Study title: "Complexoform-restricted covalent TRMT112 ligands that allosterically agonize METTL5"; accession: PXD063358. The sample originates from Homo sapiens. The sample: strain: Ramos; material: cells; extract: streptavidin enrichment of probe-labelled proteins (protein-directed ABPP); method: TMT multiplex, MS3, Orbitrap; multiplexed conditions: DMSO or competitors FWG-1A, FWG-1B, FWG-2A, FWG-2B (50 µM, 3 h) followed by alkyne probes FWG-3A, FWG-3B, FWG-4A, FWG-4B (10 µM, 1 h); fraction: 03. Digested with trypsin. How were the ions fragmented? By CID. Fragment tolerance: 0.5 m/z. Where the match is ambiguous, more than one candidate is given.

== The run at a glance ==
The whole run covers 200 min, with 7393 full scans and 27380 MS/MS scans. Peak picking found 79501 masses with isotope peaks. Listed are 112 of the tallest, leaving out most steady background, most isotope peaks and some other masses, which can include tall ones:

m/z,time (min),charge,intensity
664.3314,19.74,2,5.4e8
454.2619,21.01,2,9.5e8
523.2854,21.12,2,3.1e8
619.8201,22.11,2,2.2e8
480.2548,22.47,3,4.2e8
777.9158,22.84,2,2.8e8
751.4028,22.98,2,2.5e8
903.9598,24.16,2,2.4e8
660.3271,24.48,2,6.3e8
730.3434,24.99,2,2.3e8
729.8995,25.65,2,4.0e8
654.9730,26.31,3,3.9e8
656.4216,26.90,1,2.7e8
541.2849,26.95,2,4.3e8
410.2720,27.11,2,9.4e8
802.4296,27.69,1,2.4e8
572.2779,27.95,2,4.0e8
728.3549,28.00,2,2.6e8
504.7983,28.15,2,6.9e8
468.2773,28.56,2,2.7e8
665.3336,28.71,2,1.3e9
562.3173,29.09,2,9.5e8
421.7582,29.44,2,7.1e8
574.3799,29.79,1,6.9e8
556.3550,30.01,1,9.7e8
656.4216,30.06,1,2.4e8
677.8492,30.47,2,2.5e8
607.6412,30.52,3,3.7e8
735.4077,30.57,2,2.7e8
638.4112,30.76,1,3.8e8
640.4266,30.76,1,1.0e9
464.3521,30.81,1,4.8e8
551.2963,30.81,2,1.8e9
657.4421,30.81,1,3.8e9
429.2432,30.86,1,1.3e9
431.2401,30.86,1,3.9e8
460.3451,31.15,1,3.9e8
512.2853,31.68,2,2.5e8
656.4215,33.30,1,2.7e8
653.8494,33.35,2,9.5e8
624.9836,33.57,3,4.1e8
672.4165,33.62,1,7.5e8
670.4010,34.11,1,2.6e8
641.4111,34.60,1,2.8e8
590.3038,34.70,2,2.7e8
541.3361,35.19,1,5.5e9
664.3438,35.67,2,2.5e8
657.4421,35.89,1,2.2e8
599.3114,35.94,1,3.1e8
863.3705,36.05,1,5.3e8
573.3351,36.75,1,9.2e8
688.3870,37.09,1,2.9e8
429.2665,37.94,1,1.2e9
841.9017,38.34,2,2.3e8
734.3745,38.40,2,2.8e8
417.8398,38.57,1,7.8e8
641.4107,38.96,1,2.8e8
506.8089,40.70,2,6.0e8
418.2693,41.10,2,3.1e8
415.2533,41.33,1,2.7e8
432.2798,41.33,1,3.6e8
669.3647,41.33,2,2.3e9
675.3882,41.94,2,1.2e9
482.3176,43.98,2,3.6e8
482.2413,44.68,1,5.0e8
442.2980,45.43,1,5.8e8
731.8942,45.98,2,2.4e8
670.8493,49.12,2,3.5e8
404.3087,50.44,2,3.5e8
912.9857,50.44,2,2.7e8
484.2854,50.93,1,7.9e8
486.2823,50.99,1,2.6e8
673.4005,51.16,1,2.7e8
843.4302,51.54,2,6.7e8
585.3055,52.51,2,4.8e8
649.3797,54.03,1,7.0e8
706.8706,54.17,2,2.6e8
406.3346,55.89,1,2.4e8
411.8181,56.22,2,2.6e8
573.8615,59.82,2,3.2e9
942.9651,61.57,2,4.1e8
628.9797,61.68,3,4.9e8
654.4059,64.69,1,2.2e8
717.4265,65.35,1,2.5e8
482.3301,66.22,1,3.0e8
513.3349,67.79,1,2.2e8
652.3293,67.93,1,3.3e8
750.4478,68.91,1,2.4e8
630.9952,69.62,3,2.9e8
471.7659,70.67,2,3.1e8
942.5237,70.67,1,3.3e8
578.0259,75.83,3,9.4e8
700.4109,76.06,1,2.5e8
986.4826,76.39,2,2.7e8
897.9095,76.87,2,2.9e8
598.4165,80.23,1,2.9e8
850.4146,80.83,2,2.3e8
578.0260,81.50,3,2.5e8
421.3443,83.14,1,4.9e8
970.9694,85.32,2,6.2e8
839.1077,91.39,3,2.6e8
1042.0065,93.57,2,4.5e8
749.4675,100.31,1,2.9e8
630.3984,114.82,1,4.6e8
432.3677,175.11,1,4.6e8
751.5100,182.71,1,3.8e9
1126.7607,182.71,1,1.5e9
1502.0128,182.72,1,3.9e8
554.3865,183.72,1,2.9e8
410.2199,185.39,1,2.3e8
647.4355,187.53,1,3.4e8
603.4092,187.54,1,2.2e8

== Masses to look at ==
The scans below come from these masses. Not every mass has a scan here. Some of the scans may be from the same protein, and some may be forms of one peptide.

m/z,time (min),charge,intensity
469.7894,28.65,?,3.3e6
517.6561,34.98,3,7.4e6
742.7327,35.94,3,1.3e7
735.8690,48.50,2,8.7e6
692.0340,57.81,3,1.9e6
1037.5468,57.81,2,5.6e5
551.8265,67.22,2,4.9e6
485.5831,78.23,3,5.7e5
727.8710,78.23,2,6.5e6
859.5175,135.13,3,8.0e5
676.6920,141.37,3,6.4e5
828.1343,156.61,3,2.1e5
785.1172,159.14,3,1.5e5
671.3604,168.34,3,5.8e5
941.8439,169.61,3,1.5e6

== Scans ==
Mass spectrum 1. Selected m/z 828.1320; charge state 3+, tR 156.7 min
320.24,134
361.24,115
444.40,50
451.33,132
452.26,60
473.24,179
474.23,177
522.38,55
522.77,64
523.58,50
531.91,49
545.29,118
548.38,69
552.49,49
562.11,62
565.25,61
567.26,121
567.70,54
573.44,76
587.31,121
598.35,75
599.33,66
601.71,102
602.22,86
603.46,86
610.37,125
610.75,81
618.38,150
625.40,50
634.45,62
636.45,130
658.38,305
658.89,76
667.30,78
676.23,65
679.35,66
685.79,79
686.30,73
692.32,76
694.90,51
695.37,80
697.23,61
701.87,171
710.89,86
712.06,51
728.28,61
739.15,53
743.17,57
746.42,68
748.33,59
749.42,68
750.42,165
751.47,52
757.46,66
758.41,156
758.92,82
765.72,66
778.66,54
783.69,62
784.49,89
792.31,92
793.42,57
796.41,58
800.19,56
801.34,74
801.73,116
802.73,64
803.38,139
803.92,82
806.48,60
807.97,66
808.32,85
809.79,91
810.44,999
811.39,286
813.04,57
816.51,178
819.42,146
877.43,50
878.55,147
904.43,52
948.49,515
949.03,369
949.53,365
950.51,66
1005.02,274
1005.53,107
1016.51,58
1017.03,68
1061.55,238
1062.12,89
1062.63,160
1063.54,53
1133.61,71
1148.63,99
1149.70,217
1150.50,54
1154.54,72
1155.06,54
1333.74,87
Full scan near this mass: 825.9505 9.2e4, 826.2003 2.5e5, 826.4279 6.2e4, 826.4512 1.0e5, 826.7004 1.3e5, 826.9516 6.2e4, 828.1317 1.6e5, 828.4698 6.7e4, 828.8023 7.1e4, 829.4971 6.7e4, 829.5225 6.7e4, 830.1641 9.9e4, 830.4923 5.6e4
Ranked matches: {"[TMTpro]-QVTITGSAASISLAQYLIN[Deamidated]AR": "85%"}
Source protein: Poly(rC)-binding protein 1 (PCBP1, Q15365)
Peak annotations: 361.24 (y3); 587.31 (y5); 610.75 (b10++); 658.38 (b11-H2O++); 701.87 (b12-H2O++ or y13-H2O++); 710.89 (y13++ or b12++); 750.42 (y6); 751.47 (y6 13C); 758.41 (b13-H2O++); 878.55 (y7); 948.49 (b16++); 949.53 (y8); 950.51 (y8 13C); 1005.02 (b17++); 1061.55 (b18++); 1062.63 (y9 or b8); 1133.61 (b9); 1149.70 (y10); 1333.74 (b11)

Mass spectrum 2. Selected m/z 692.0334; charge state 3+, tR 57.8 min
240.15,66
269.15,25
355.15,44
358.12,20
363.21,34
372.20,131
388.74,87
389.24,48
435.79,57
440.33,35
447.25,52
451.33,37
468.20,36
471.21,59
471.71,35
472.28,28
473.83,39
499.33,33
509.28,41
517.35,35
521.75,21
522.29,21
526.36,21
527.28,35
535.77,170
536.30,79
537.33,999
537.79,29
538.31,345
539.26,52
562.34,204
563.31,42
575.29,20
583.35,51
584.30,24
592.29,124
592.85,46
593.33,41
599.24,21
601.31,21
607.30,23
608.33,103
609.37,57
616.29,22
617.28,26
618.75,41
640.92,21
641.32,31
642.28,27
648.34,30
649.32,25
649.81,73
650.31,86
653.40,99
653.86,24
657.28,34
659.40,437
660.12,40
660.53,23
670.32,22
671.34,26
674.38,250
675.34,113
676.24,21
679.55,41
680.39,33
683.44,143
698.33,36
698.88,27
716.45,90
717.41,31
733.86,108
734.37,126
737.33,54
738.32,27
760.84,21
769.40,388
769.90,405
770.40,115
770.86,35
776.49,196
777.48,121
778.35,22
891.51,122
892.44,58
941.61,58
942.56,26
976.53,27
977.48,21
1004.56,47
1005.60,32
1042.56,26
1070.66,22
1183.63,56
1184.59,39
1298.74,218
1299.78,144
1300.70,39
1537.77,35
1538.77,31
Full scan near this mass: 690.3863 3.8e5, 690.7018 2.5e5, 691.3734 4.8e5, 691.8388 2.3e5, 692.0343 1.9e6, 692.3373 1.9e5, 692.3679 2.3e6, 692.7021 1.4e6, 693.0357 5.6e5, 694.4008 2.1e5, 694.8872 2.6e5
Ranked matches: {"[TMTpro]-AADPGPGAELDPAAPPPAR": "99%"}
Source protein: Protein phosphatase 1 regulatory subunit 12C (PPP1R12C, Q9BZL4)
Peak annotations: 388.74 (y8++); 440.33 (y4); 447.25 (b2); 535.77 (b9++); 537.33 (y5); 562.34 (b3); 563.31 (b3 13C); 592.29 (b10++); 608.33 (y6); 650.31 (b11++); 659.40 (b4); 679.55 (y7); 716.45 (b5); 717.41 (b5 13C); 734.37 (b13++); 769.40 (b14++); 776.49 (y8); 777.48 (y8 13C); 891.51 (y9); 892.44 (y9 13C); 1004.56 (y10); 1005.60 (y10 13C); 1070.66 (b9); 1183.63 (b10); 1184.59 (b10 13C); 1298.74 (b11); 1299.78 (b11 13C); 1537.77 (b14); 1538.77 (b14 13C)

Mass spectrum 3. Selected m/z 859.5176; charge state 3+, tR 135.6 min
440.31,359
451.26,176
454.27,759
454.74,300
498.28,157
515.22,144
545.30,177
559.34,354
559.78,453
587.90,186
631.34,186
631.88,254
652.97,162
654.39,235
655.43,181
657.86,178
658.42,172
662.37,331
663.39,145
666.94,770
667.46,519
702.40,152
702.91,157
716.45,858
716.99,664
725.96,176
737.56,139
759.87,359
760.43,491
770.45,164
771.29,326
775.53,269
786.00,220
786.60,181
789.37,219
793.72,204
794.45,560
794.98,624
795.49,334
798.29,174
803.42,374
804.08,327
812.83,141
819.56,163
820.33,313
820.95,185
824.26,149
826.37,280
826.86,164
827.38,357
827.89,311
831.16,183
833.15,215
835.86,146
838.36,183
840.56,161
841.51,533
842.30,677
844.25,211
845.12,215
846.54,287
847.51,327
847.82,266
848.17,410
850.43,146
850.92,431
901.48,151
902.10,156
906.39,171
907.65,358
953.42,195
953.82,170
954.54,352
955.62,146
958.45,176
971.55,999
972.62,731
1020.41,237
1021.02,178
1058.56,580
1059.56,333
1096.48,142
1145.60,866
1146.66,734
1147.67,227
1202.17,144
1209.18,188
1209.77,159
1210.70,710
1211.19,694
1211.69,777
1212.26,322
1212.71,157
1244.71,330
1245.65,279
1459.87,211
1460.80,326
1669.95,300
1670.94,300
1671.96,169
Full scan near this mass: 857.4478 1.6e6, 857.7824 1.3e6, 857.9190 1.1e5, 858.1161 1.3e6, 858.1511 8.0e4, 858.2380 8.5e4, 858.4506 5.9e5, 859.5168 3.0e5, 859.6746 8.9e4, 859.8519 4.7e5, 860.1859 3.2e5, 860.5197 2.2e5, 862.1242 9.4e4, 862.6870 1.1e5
Ranked matches: {"[TMTpro]-K[TMTpro]GLPLGSAVSSPVLFSPVGR": "99%"}
Source protein: Nuclear pore complex protein Nup133 (NUP133, Q8WUM0)
Peak annotations: 454.27 (b3++); 498.28 (y5-NH3); 515.22 (y5); 559.34 (b5++); 587.90 (b6++); 631.34 (b7++); 658.42 (y13++); 662.37 (y6); 663.39 (y6 13C); 666.94 (b8++); 716.45 (b9++); 737.56 (b1); 760.43 (b10++); 775.53 (y7); 794.45 (b2); 803.42 (b11++); 901.48 (b13++); 907.65 (b3); 971.55 (y9); 972.62 (y9 13C); 1058.56 (y10); 1059.56 (y10 13C); 1145.60 (y11); 1146.66 (y11 13C); 1202.17 (b19++); 1244.71 (y12); 1245.65 (y12 13C); 1459.87 (y15); 1669.95 (y17); 1670.94 (y17 13C)

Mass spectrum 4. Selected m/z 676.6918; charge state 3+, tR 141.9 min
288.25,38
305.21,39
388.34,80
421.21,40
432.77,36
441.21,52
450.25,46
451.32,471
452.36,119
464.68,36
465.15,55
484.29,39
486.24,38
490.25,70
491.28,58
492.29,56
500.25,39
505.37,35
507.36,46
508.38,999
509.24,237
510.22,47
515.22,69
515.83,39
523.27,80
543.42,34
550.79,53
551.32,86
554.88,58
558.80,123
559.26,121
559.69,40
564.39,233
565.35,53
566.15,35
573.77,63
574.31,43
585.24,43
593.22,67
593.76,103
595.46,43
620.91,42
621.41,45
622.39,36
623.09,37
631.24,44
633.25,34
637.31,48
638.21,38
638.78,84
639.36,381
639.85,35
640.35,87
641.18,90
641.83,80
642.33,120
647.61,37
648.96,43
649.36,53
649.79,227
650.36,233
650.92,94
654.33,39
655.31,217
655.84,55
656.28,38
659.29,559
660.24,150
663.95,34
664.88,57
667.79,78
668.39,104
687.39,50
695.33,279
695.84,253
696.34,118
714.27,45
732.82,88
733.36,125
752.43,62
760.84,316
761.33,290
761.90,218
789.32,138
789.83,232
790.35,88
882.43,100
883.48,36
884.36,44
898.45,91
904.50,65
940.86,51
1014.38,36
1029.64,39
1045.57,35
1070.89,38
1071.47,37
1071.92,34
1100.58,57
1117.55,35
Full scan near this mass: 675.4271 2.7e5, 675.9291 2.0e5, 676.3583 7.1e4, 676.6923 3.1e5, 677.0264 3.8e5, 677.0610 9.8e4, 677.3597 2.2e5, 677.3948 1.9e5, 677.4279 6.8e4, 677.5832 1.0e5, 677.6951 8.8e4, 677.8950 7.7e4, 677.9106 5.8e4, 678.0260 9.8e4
Ranked matches: {"[TMTpro]-M[Oxidation]VM[Oxidation]TVFAC[Carbamidomethyl]LMGK[TMTpro]": "95%"}
Source protein: Plastin-2 (LCP1, P13796) (or a close relative)
Peak annotations: 451.32 (y1); 508.38 (y2); 509.24 (y2 13C); 523.27 (b6++ or a2); 551.32 (b2); 558.80 (b7++); 638.78 (b8++); 639.36 (y3); 695.33 (b9++); 760.84 (b10++); 789.83 (b11++); 898.45 (b5); 1045.57 (b6)

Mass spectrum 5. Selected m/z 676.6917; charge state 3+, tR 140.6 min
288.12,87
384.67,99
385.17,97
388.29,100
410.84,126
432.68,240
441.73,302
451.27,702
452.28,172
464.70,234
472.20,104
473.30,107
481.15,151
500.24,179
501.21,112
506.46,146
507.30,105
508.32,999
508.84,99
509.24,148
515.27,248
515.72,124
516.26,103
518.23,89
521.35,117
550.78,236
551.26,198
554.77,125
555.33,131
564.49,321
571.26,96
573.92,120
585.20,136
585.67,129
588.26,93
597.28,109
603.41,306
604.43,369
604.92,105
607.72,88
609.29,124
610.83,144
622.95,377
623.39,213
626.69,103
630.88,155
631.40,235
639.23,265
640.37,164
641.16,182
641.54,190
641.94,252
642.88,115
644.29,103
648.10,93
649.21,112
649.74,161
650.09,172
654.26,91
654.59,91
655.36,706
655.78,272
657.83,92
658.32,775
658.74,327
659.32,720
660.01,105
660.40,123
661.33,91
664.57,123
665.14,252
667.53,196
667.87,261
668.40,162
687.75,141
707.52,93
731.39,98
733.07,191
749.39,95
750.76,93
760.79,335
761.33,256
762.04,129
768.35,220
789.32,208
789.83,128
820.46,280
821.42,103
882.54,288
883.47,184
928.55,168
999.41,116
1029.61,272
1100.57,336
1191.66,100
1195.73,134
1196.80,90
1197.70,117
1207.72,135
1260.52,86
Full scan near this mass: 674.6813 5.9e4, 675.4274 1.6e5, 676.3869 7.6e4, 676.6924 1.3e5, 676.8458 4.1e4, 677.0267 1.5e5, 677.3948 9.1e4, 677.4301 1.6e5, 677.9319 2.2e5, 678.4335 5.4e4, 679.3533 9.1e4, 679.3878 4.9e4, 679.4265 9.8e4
Same precursor as scan 4. A modification may sit on another residue here, which would move the fragments between the two sites. Recurring here: that scan's b10++, y1 and y2.
Ranked matches: {"[TMTpro]-M[Oxidation]VMTVFAC[Carbamidomethyl]LM[Oxidation]GK[TMTpro]": "70%", "[TMTpro]-MVM[Oxidation]TVFAC[Carbamidomethyl]LM[Oxidation]GK[TMTpro]": "30%"}
Too few site-determining ions to place the modification firmly.
Source protein: Plastin-2 (LCP1, P13796) (or a close relative)
Peak annotations, taking the likeliest candidate: 441.73 (b5++); 451.27 (y1); 500.24 (y6++); 508.32 (y2); 515.27 (b6++); 550.78 (b7++); 573.92 (y7++); 623.39 (y8++); 630.88 (b8++); 655.36 (y3); 760.79 (b10++); 789.32 (b11++ or y11++); 882.54 (b5); 883.47 (b5 13C); 928.55 (y5); 1029.61 (b6); 1100.57 (b7); 1260.52 (b8)

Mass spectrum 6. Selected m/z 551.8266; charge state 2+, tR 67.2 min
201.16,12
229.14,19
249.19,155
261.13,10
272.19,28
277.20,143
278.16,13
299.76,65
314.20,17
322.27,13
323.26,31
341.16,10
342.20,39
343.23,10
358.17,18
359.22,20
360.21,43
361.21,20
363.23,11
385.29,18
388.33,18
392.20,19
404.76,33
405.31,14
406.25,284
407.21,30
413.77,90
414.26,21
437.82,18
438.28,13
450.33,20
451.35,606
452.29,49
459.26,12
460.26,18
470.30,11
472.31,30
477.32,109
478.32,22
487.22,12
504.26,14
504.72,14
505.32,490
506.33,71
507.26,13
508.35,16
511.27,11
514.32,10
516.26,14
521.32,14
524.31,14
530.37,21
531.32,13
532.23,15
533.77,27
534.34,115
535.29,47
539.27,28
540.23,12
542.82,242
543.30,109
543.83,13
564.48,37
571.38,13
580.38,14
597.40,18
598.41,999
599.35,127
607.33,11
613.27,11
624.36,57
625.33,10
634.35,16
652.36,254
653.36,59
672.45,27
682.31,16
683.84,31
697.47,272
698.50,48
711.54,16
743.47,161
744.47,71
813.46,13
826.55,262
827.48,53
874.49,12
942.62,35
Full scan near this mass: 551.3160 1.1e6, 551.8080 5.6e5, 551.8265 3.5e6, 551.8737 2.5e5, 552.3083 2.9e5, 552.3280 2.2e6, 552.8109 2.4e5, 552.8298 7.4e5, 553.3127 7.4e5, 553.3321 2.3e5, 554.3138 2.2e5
Ranked matches: no peptide assigned

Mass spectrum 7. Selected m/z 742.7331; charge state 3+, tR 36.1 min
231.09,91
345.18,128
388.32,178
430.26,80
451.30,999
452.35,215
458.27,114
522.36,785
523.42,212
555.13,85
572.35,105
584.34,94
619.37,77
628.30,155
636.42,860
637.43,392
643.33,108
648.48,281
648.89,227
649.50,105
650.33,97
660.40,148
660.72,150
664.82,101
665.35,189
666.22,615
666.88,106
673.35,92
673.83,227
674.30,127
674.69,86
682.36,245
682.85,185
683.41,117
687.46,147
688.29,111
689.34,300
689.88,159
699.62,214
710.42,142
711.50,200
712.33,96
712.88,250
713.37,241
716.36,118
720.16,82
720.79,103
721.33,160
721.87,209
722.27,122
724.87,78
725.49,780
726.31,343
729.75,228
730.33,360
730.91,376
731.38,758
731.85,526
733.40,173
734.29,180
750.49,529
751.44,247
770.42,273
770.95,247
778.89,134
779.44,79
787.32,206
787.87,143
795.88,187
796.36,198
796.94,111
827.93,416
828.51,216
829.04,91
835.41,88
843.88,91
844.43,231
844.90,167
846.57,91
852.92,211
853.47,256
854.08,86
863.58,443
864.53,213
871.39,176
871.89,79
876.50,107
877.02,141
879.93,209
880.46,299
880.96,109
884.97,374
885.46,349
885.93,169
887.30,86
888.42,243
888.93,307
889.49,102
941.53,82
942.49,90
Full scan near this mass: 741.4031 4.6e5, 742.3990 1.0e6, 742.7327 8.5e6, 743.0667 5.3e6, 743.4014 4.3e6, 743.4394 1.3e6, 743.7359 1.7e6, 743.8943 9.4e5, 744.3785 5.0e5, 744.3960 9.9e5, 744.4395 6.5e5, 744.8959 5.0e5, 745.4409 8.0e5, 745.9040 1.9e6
Ranked matches: {"TENLNDDEK[TMTpro]LNNAK[TMTpro]": "99%"}
Source protein: Plastin-2 (LCP1, P13796)
Peak annotations: 231.09 (b2); 345.18 (b3); 430.26 (a4); 451.30 (y1); 452.35 (y1 13C); 458.27 (b4); 522.36 (y2); 523.42 (y2 13C); 572.35 (b5); 619.37 (y3-NH3); 636.42 (y3); 637.43 (y3 13C); 666.22 (y12+++); 682.36 (b9++); 733.40 (y4-NH3); 750.49 (y4); 751.44 (y4 13C); 770.42 (y8++); 795.88 (b11++); 827.93 (y9++); 852.92 (b12++); 863.58 (y5); 864.53 (y5 13C); 884.97 (y10++); 888.93 (b13++); 941.53 (y11++)

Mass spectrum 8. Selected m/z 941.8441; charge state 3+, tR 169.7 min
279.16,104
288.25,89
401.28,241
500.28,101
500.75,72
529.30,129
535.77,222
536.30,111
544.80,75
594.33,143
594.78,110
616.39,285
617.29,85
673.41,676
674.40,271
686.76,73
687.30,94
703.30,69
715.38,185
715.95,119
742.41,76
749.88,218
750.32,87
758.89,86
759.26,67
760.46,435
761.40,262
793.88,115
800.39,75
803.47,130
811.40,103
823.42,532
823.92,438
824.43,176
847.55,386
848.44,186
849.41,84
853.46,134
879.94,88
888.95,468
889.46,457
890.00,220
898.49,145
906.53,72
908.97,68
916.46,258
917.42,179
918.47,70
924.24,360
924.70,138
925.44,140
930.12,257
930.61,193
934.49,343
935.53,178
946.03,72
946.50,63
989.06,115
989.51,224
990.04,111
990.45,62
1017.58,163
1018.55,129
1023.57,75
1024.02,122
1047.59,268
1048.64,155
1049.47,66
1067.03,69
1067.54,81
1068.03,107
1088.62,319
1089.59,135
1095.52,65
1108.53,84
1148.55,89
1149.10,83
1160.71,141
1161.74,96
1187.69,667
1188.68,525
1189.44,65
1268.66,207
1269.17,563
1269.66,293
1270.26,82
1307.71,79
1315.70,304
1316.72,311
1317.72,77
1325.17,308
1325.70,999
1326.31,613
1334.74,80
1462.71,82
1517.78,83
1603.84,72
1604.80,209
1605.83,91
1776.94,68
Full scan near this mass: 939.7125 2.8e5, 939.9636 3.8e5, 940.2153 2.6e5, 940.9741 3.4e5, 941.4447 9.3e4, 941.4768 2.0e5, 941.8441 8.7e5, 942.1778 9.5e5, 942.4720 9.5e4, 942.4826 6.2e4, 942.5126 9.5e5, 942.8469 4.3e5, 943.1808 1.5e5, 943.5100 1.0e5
Ranked matches: {"[TMTpro]-TYSFLTAVQGGSFILSSSGSQLIR": "99%"}
Source protein: Nuclear pore complex protein Nup133 (NUP133, Q8WUM0)
Peak annotations: 288.25 (y2); 401.28 (y3); 529.30 (y4); 544.80 (b7++); 616.39 (y5); 617.29 (y5 13C); 673.41 (y6); 674.40 (y6 13C); 742.41 (y7-H2O); 749.88 (b12-H2O++); 758.89 (b12++); 760.46 (y7); 761.40 (y7 13C); 803.47 (b4); 823.42 (b13-H2O++); 847.55 (y8); 848.44 (y8 13C); 879.94 (b14-H2O++); 888.95 (b14++); 898.49 (b5-H2O); 916.46 (b5 or y9-H2O); 934.49 (y9); 935.53 (y9 13C); 989.06 (b16++); 1017.58 (b6); 1018.55 (b6 13C); 1023.57 (b17-H2O++); 1047.59 (y10); 1048.64 (y10 13C); 1067.03 (b18-H2O++); 1088.62 (b7); 1089.59 (b7 13C); 1095.52 (b19-H2O++); 1160.71 (y11); 1161.74 (y11 13C); 1187.69 (b8); 1188.68 (b8 13C); 1268.66 (b22++); 1307.71 (y12); 1315.70 (b9); 1325.70 (b23++); 1776.94 (b14)

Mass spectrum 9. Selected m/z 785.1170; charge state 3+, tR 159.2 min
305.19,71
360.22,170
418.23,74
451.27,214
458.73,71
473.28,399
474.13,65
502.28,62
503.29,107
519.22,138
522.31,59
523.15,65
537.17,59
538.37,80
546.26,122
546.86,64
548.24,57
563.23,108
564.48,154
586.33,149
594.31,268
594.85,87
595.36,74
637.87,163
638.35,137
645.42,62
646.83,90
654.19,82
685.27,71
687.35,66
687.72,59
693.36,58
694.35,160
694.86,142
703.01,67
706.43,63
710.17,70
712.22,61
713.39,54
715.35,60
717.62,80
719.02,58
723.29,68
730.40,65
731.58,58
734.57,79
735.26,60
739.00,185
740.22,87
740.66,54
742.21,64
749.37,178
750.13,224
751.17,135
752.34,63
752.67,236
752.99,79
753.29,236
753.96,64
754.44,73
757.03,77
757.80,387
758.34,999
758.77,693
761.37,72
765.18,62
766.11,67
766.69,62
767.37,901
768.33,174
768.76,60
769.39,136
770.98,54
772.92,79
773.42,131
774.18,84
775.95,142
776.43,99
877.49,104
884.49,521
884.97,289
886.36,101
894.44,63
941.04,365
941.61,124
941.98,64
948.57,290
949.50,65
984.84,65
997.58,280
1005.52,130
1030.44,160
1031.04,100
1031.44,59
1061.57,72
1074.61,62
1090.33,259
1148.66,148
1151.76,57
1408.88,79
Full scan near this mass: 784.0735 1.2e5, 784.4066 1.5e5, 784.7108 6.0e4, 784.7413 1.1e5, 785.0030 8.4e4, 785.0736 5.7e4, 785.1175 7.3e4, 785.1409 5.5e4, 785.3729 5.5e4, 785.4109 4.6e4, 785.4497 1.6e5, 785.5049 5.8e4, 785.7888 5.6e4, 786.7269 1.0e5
Ranked matches: {"[TMTpro]-VTITGSAASISLAQYLINAR": "99%"}
Source protein: Poly(rC)-binding protein 1 (PCBP1, Q15365)
Peak annotations: 360.22 (y3); 473.28 (y4); 474.13 (y4 13C); 586.33 (y5); 594.31 (b10-H2O++); 637.87 (b11-H2O++); 646.83 (b11++); 739.00 (b13++); 749.37 (y6); 776.43 (b5); 877.49 (y7); 884.49 (b15++); 941.04 (b16++); 948.57 (y8); 949.50 (y8 13C); 997.58 (b17++); 1005.52 (b8); 1061.57 (y9); 1074.61 (b9-H2O); 1090.33 (b19++); 1148.66 (y10)

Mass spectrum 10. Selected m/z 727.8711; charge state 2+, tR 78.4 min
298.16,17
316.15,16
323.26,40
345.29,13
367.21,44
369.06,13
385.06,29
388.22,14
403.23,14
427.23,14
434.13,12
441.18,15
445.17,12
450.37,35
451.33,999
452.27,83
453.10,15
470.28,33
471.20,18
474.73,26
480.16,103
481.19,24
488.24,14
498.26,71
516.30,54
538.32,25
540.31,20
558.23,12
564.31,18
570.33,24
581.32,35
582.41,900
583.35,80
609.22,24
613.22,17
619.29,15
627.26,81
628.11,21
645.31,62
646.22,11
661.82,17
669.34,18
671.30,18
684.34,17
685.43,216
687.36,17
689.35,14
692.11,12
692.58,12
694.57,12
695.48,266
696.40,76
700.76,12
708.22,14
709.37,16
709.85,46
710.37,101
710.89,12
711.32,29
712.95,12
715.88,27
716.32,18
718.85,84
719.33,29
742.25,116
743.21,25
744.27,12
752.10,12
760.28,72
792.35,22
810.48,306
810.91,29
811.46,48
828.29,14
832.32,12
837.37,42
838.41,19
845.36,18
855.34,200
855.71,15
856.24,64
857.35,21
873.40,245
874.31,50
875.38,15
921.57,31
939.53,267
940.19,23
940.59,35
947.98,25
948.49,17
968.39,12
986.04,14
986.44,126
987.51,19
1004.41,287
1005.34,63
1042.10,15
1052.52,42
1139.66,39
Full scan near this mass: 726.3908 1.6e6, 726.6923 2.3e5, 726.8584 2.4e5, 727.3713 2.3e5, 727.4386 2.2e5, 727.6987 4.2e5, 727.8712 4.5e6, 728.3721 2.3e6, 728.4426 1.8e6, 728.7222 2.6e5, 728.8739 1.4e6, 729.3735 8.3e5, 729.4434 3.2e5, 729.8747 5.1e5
Ranked matches: {"EGESLEDLMK[TMTpro]": "99%"}
Source protein: Plastin-2 (LCP1, P13796)
Peak annotations: 385.06 (b4-H2O); 451.33 (y1); 452.27 (y1 13C); 470.28 (y5++); 498.26 (b5-H2O); 516.30 (b5); 570.33 (y7++); 582.41 (y2); 583.35 (y2 13C); 627.26 (b6-H2O); 628.11 (b6-H2O 13C); 645.31 (b6); 646.22 (b6 13C); 695.48 (y3); 696.40 (y3 13C); 718.85 (precursor-H2O++); 742.25 (b7-H2O); 743.21 (b7-H2O 13C); 760.28 (b7); 810.48 (y4); 855.34 (b8-H2O); 873.40 (b8); 874.31 (b8 13C); 921.57 (y5-H2O); 939.53 (y5); 986.44 (b9-H2O); 987.51 (b9-H2O 13C); 1004.41 (b9); 1005.34 (b9 13C); 1052.52 (y6); 1139.66 (y7)

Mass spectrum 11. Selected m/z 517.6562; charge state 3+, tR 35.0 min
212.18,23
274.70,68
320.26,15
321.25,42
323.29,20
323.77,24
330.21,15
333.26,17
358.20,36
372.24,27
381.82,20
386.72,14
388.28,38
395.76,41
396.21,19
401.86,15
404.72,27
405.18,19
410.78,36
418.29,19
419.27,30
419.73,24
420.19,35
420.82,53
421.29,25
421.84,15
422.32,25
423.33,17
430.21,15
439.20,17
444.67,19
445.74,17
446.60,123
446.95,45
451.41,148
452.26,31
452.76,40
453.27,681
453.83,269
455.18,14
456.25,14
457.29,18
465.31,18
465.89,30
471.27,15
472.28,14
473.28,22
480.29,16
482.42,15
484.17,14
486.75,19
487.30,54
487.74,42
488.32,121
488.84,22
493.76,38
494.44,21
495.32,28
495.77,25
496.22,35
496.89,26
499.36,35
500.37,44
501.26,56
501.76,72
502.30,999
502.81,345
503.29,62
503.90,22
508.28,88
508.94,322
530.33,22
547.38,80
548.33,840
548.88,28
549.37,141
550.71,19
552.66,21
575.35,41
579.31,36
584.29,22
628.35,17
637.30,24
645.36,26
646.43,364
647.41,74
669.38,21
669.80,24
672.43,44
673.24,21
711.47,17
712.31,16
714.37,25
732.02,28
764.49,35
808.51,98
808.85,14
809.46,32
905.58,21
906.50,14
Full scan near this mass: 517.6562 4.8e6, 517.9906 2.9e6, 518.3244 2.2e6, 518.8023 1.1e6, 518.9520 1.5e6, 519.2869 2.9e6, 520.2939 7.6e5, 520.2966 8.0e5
Ranked matches: {"VNK[TMTpro]PPYPK[TMTpro]": "99%"}
Source protein: Plastin-2 (LCP1, P13796) (or a close relative)
Peak annotations: 446.60 (y6+++); 451.41 (y1); 452.26 (y1 13C); 453.27 (y5++); 502.30 (b6++); 548.33 (y2); 646.43 (b3); 647.41 (b3 13C); 808.51 (y4); 905.58 (y5); 906.50 (y5 13C)

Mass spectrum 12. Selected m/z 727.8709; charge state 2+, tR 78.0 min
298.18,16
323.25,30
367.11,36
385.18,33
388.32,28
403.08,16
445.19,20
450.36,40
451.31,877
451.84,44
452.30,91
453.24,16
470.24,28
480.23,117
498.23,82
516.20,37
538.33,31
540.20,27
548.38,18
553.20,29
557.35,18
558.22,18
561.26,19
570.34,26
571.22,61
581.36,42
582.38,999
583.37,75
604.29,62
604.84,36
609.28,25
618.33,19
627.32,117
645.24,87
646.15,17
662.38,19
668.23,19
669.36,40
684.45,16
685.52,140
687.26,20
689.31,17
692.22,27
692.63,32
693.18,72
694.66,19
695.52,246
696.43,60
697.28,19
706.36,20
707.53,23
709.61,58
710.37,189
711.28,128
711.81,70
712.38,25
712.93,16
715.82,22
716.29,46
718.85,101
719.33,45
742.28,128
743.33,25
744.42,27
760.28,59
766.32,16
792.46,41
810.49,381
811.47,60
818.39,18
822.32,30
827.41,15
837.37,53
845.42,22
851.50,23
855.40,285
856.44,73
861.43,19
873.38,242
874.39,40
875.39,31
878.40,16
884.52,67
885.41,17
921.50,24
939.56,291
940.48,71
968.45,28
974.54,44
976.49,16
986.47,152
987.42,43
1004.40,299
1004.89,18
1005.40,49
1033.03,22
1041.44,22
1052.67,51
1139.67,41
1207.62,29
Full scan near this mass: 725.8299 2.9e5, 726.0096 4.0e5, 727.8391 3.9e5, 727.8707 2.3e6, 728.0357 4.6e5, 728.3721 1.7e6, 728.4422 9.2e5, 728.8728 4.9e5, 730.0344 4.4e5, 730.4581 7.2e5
The same precursor as scan 10 and at about the same time. Shared peaks include that scan's y2, y3, y4, y5, y5++, y6, y7 and y7++.
Ranked matches: {"EGESLEDLMK[TMTpro]": "99%"}
Source protein: Plastin-2 (LCP1, P13796)
Peak annotations: 385.18 (b4-H2O); 451.31 (y1); 470.24 (y5++); 498.23 (b5-H2O); 516.20 (b5); 570.34 (y7++); 582.38 (y2); 583.37 (y2 13C); 627.32 (b6-H2O); 645.24 (b6); 646.15 (b6 13C); 695.52 (y3); 696.43 (y3 13C); 718.85 (precursor-H2O++); 742.28 (b7-H2O); 743.33 (b7-H2O 13C); 760.28 (b7); 792.46 (y4-H2O); 810.49 (y4); 811.47 (y4 13C); 845.42 (a8); 855.40 (b8-H2O); 856.44 (b8-H2O 13C); 873.38 (b8); 874.39 (b8 13C); 921.50 (y5-H2O); 939.56 (y5); 940.48 (y5 13C); 986.47 (b9-H2O); 987.42 (b9-H2O 13C); 1004.40 (b9); 1052.67 (y6); 1139.67 (y7)

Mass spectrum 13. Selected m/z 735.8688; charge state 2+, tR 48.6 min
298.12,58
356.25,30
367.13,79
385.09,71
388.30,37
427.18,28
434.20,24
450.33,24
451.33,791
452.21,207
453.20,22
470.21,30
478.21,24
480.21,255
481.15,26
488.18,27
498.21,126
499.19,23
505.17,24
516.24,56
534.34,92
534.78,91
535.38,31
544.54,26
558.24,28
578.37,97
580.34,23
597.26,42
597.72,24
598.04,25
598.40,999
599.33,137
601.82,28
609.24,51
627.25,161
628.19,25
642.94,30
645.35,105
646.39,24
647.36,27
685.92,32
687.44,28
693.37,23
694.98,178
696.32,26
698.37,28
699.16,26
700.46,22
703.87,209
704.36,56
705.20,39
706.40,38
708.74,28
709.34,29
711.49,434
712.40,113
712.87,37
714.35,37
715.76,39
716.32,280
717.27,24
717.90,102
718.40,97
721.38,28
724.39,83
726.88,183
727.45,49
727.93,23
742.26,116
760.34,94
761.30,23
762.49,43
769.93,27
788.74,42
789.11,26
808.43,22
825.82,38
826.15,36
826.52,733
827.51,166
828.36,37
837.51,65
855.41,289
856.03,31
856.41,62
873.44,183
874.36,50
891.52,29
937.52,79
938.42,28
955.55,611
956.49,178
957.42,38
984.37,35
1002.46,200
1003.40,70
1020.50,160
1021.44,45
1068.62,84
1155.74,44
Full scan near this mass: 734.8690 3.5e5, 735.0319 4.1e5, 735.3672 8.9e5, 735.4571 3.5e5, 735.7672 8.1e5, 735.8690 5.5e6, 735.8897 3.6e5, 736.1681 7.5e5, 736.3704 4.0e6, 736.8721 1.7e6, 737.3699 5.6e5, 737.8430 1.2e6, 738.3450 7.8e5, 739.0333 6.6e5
Compared with scan 10, the neutral mass is about 16.00 Da heavier. The peaks in common include that scan's b5, b6, b7, b8 and y1. Moved by the same mass: scan 10's b9 to 1020.50, y2 to 598.40, y3 to 711.49, y4 to 826.52, y5 to 955.55.
Ranked matches: {"EGESLEDLM[Oxidation]K[TMTpro]": "99%"}
Source protein: Plastin-2 (LCP1, P13796)
Peak annotations: 298.12 (b3-H2O); 385.09 (b4-H2O); 451.33 (y1); 452.21 (y1 13C); 498.21 (b5-H2O); 499.19 (b5-H2O 13C); 516.24 (b5); 534.78 (y6++); 578.37 (y7++); 598.40 (y2); 599.33 (y2 13C); 627.25 (b6-H2O); 628.19 (b6-H2O 13C); 645.35 (b6); 646.39 (b6 13C); 711.49 (y3); 712.40 (y3 13C); 726.88 (precursor-H2O++); 742.26 (b7-H2O); 760.34 (b7); 761.30 (b7 13C); 826.52 (y4); 827.51 (y4 13C); 855.41 (b8-H2O); 873.44 (b8); 874.36 (b8 13C); 937.52 (y5-H2O); 938.42 (y5-H2O 13C); 955.55 (y5); 956.49 (y5 13C); 1002.46 (b9-H2O); 1003.40 (b9-H2O 13C); 1020.50 (b9); 1021.44 (b9 13C); 1068.62 (y6); 1155.74 (y7)

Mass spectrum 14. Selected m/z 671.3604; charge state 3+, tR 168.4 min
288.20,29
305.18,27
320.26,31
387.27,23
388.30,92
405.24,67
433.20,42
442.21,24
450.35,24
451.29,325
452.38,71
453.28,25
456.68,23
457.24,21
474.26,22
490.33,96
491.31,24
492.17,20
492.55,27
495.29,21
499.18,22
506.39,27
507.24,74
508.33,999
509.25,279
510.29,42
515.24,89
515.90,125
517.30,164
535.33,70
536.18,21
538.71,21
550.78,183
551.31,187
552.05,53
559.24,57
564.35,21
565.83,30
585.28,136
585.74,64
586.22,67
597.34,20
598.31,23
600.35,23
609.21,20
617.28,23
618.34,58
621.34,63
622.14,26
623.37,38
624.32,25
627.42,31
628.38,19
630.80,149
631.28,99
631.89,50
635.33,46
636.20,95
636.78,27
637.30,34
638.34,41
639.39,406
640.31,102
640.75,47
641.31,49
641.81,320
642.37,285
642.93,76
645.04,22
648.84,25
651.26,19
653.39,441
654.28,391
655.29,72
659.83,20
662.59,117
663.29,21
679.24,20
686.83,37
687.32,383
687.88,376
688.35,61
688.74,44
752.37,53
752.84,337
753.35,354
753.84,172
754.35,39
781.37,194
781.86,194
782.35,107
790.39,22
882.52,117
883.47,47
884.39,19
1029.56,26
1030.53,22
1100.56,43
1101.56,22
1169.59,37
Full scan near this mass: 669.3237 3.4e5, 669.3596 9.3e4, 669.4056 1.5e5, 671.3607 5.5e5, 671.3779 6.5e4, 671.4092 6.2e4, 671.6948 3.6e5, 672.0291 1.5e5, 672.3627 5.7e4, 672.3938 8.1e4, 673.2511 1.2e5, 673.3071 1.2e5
Compared with scan 4, this peptide measures about 15.99 Da lighter. The peaks in common include scan 4's y1, y2 and y3. Moved by the same mass, divided by the ion's charge: scan 4's b2 to 535.33, b5 to 882.52, b6 to 1029.56, b7++ to 550.78, b8++ to 630.80.
Ranked matches: {"[TMTpro]-MVM[Oxidation]TVFAC[Carbamidomethyl]LMGK[TMTpro]": "60%", "[TMTpro]-M[Oxidation]VMTVFAC[Carbamidomethyl]LMGK[TMTpro]": "40%"}
Too few site-determining ions to place the modification firmly.
Source protein: Plastin-2 (LCP1, P13796) (or a close relative)
Peak annotations, taking the likeliest candidate: 451.29 (y1); 452.38 (y1 13C); 490.33 (y2-H2O); 508.33 (y2); 509.25 (y2 13C); 515.24 (b6++); 517.30 (b2-H2O); 535.33 (b2); 536.18 (b2 13C); 550.78 (b7++); 565.83 (y7++); 621.34 (y3-H2O); 630.80 (b8++); 639.39 (y3); 640.31 (y3 13C); 687.32 (b9++); 753.35 (b10++); 781.37 (b11++); 882.52 (b5); 883.47 (b5 13C); 1029.56 (b6); 1100.56 (b7); 1101.56 (b7 13C)

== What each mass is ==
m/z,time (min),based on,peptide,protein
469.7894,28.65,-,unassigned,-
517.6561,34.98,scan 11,VNK[TMTpro]PPYPK[TMTpro],LCP1 (or a close relative)
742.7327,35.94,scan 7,TENLNDDEK[TMTpro]LNNAK[TMTpro],LCP1
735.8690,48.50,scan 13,EGESLEDLM[Oxidation]K[TMTpro],LCP1
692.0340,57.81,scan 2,[TMTpro]-AADPGPGAELDPAAPPPAR,PPP1R12C
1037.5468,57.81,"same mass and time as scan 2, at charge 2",[TMTpro]-AADPGPGAELDPAAPPPAR,PPP1R12C
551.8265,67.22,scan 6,unassigned,-
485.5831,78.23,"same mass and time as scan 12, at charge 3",EGESLEDLMK[TMTpro],LCP1
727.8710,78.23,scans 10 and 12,EGESLEDLMK[TMTpro],LCP1
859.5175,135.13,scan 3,[TMTpro]-K[TMTpro]GLPLGSAVSSPVLFSPVGR,NUP133
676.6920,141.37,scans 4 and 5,[TMTpro]-M[Oxidation]VM[Oxidation]TVFAC[Carbamidomethyl]LMGK[TMTpro],LCP1 (or a close relative)
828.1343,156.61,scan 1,[TMTpro]-QVTITGSAASISLAQYLIN[Deamidated]AR,PCBP1
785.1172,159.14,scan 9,[TMTpro]-VTITGSAASISLAQYLINAR,PCBP1
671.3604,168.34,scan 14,[TMTpro]-MVM[Oxidation]TVFAC[Carbamidomethyl]LMGK[TMTpro] (site uncertain),LCP1 (or a close relative)
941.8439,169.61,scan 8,[TMTpro]-TYSFLTAVQGGSFILSSSGSQLIR,NUP133

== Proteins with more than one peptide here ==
- Scans 1 and 9: 2 peptides of Poly(rC)-binding protein 1 (PCBP1, Q15365). These scans cover residues 326-346 of its 356 residues.
- Scans 3 and 8: 2 peptides of Nuclear pore complex protein Nup133 (NUP133, Q8WUM0). These scans cover residues 35-54 and 208-231 of its 1156 residues.
- Scans 4, 5, 7, 10, 11, 12, 13 and 14: 4 peptides of Plastin-2 (LCP1, P13796). These scans cover residues 254-263, 442-449, 571-584 and 611-622 of its 627 residues. 2 of the peptides could also come from a close relative.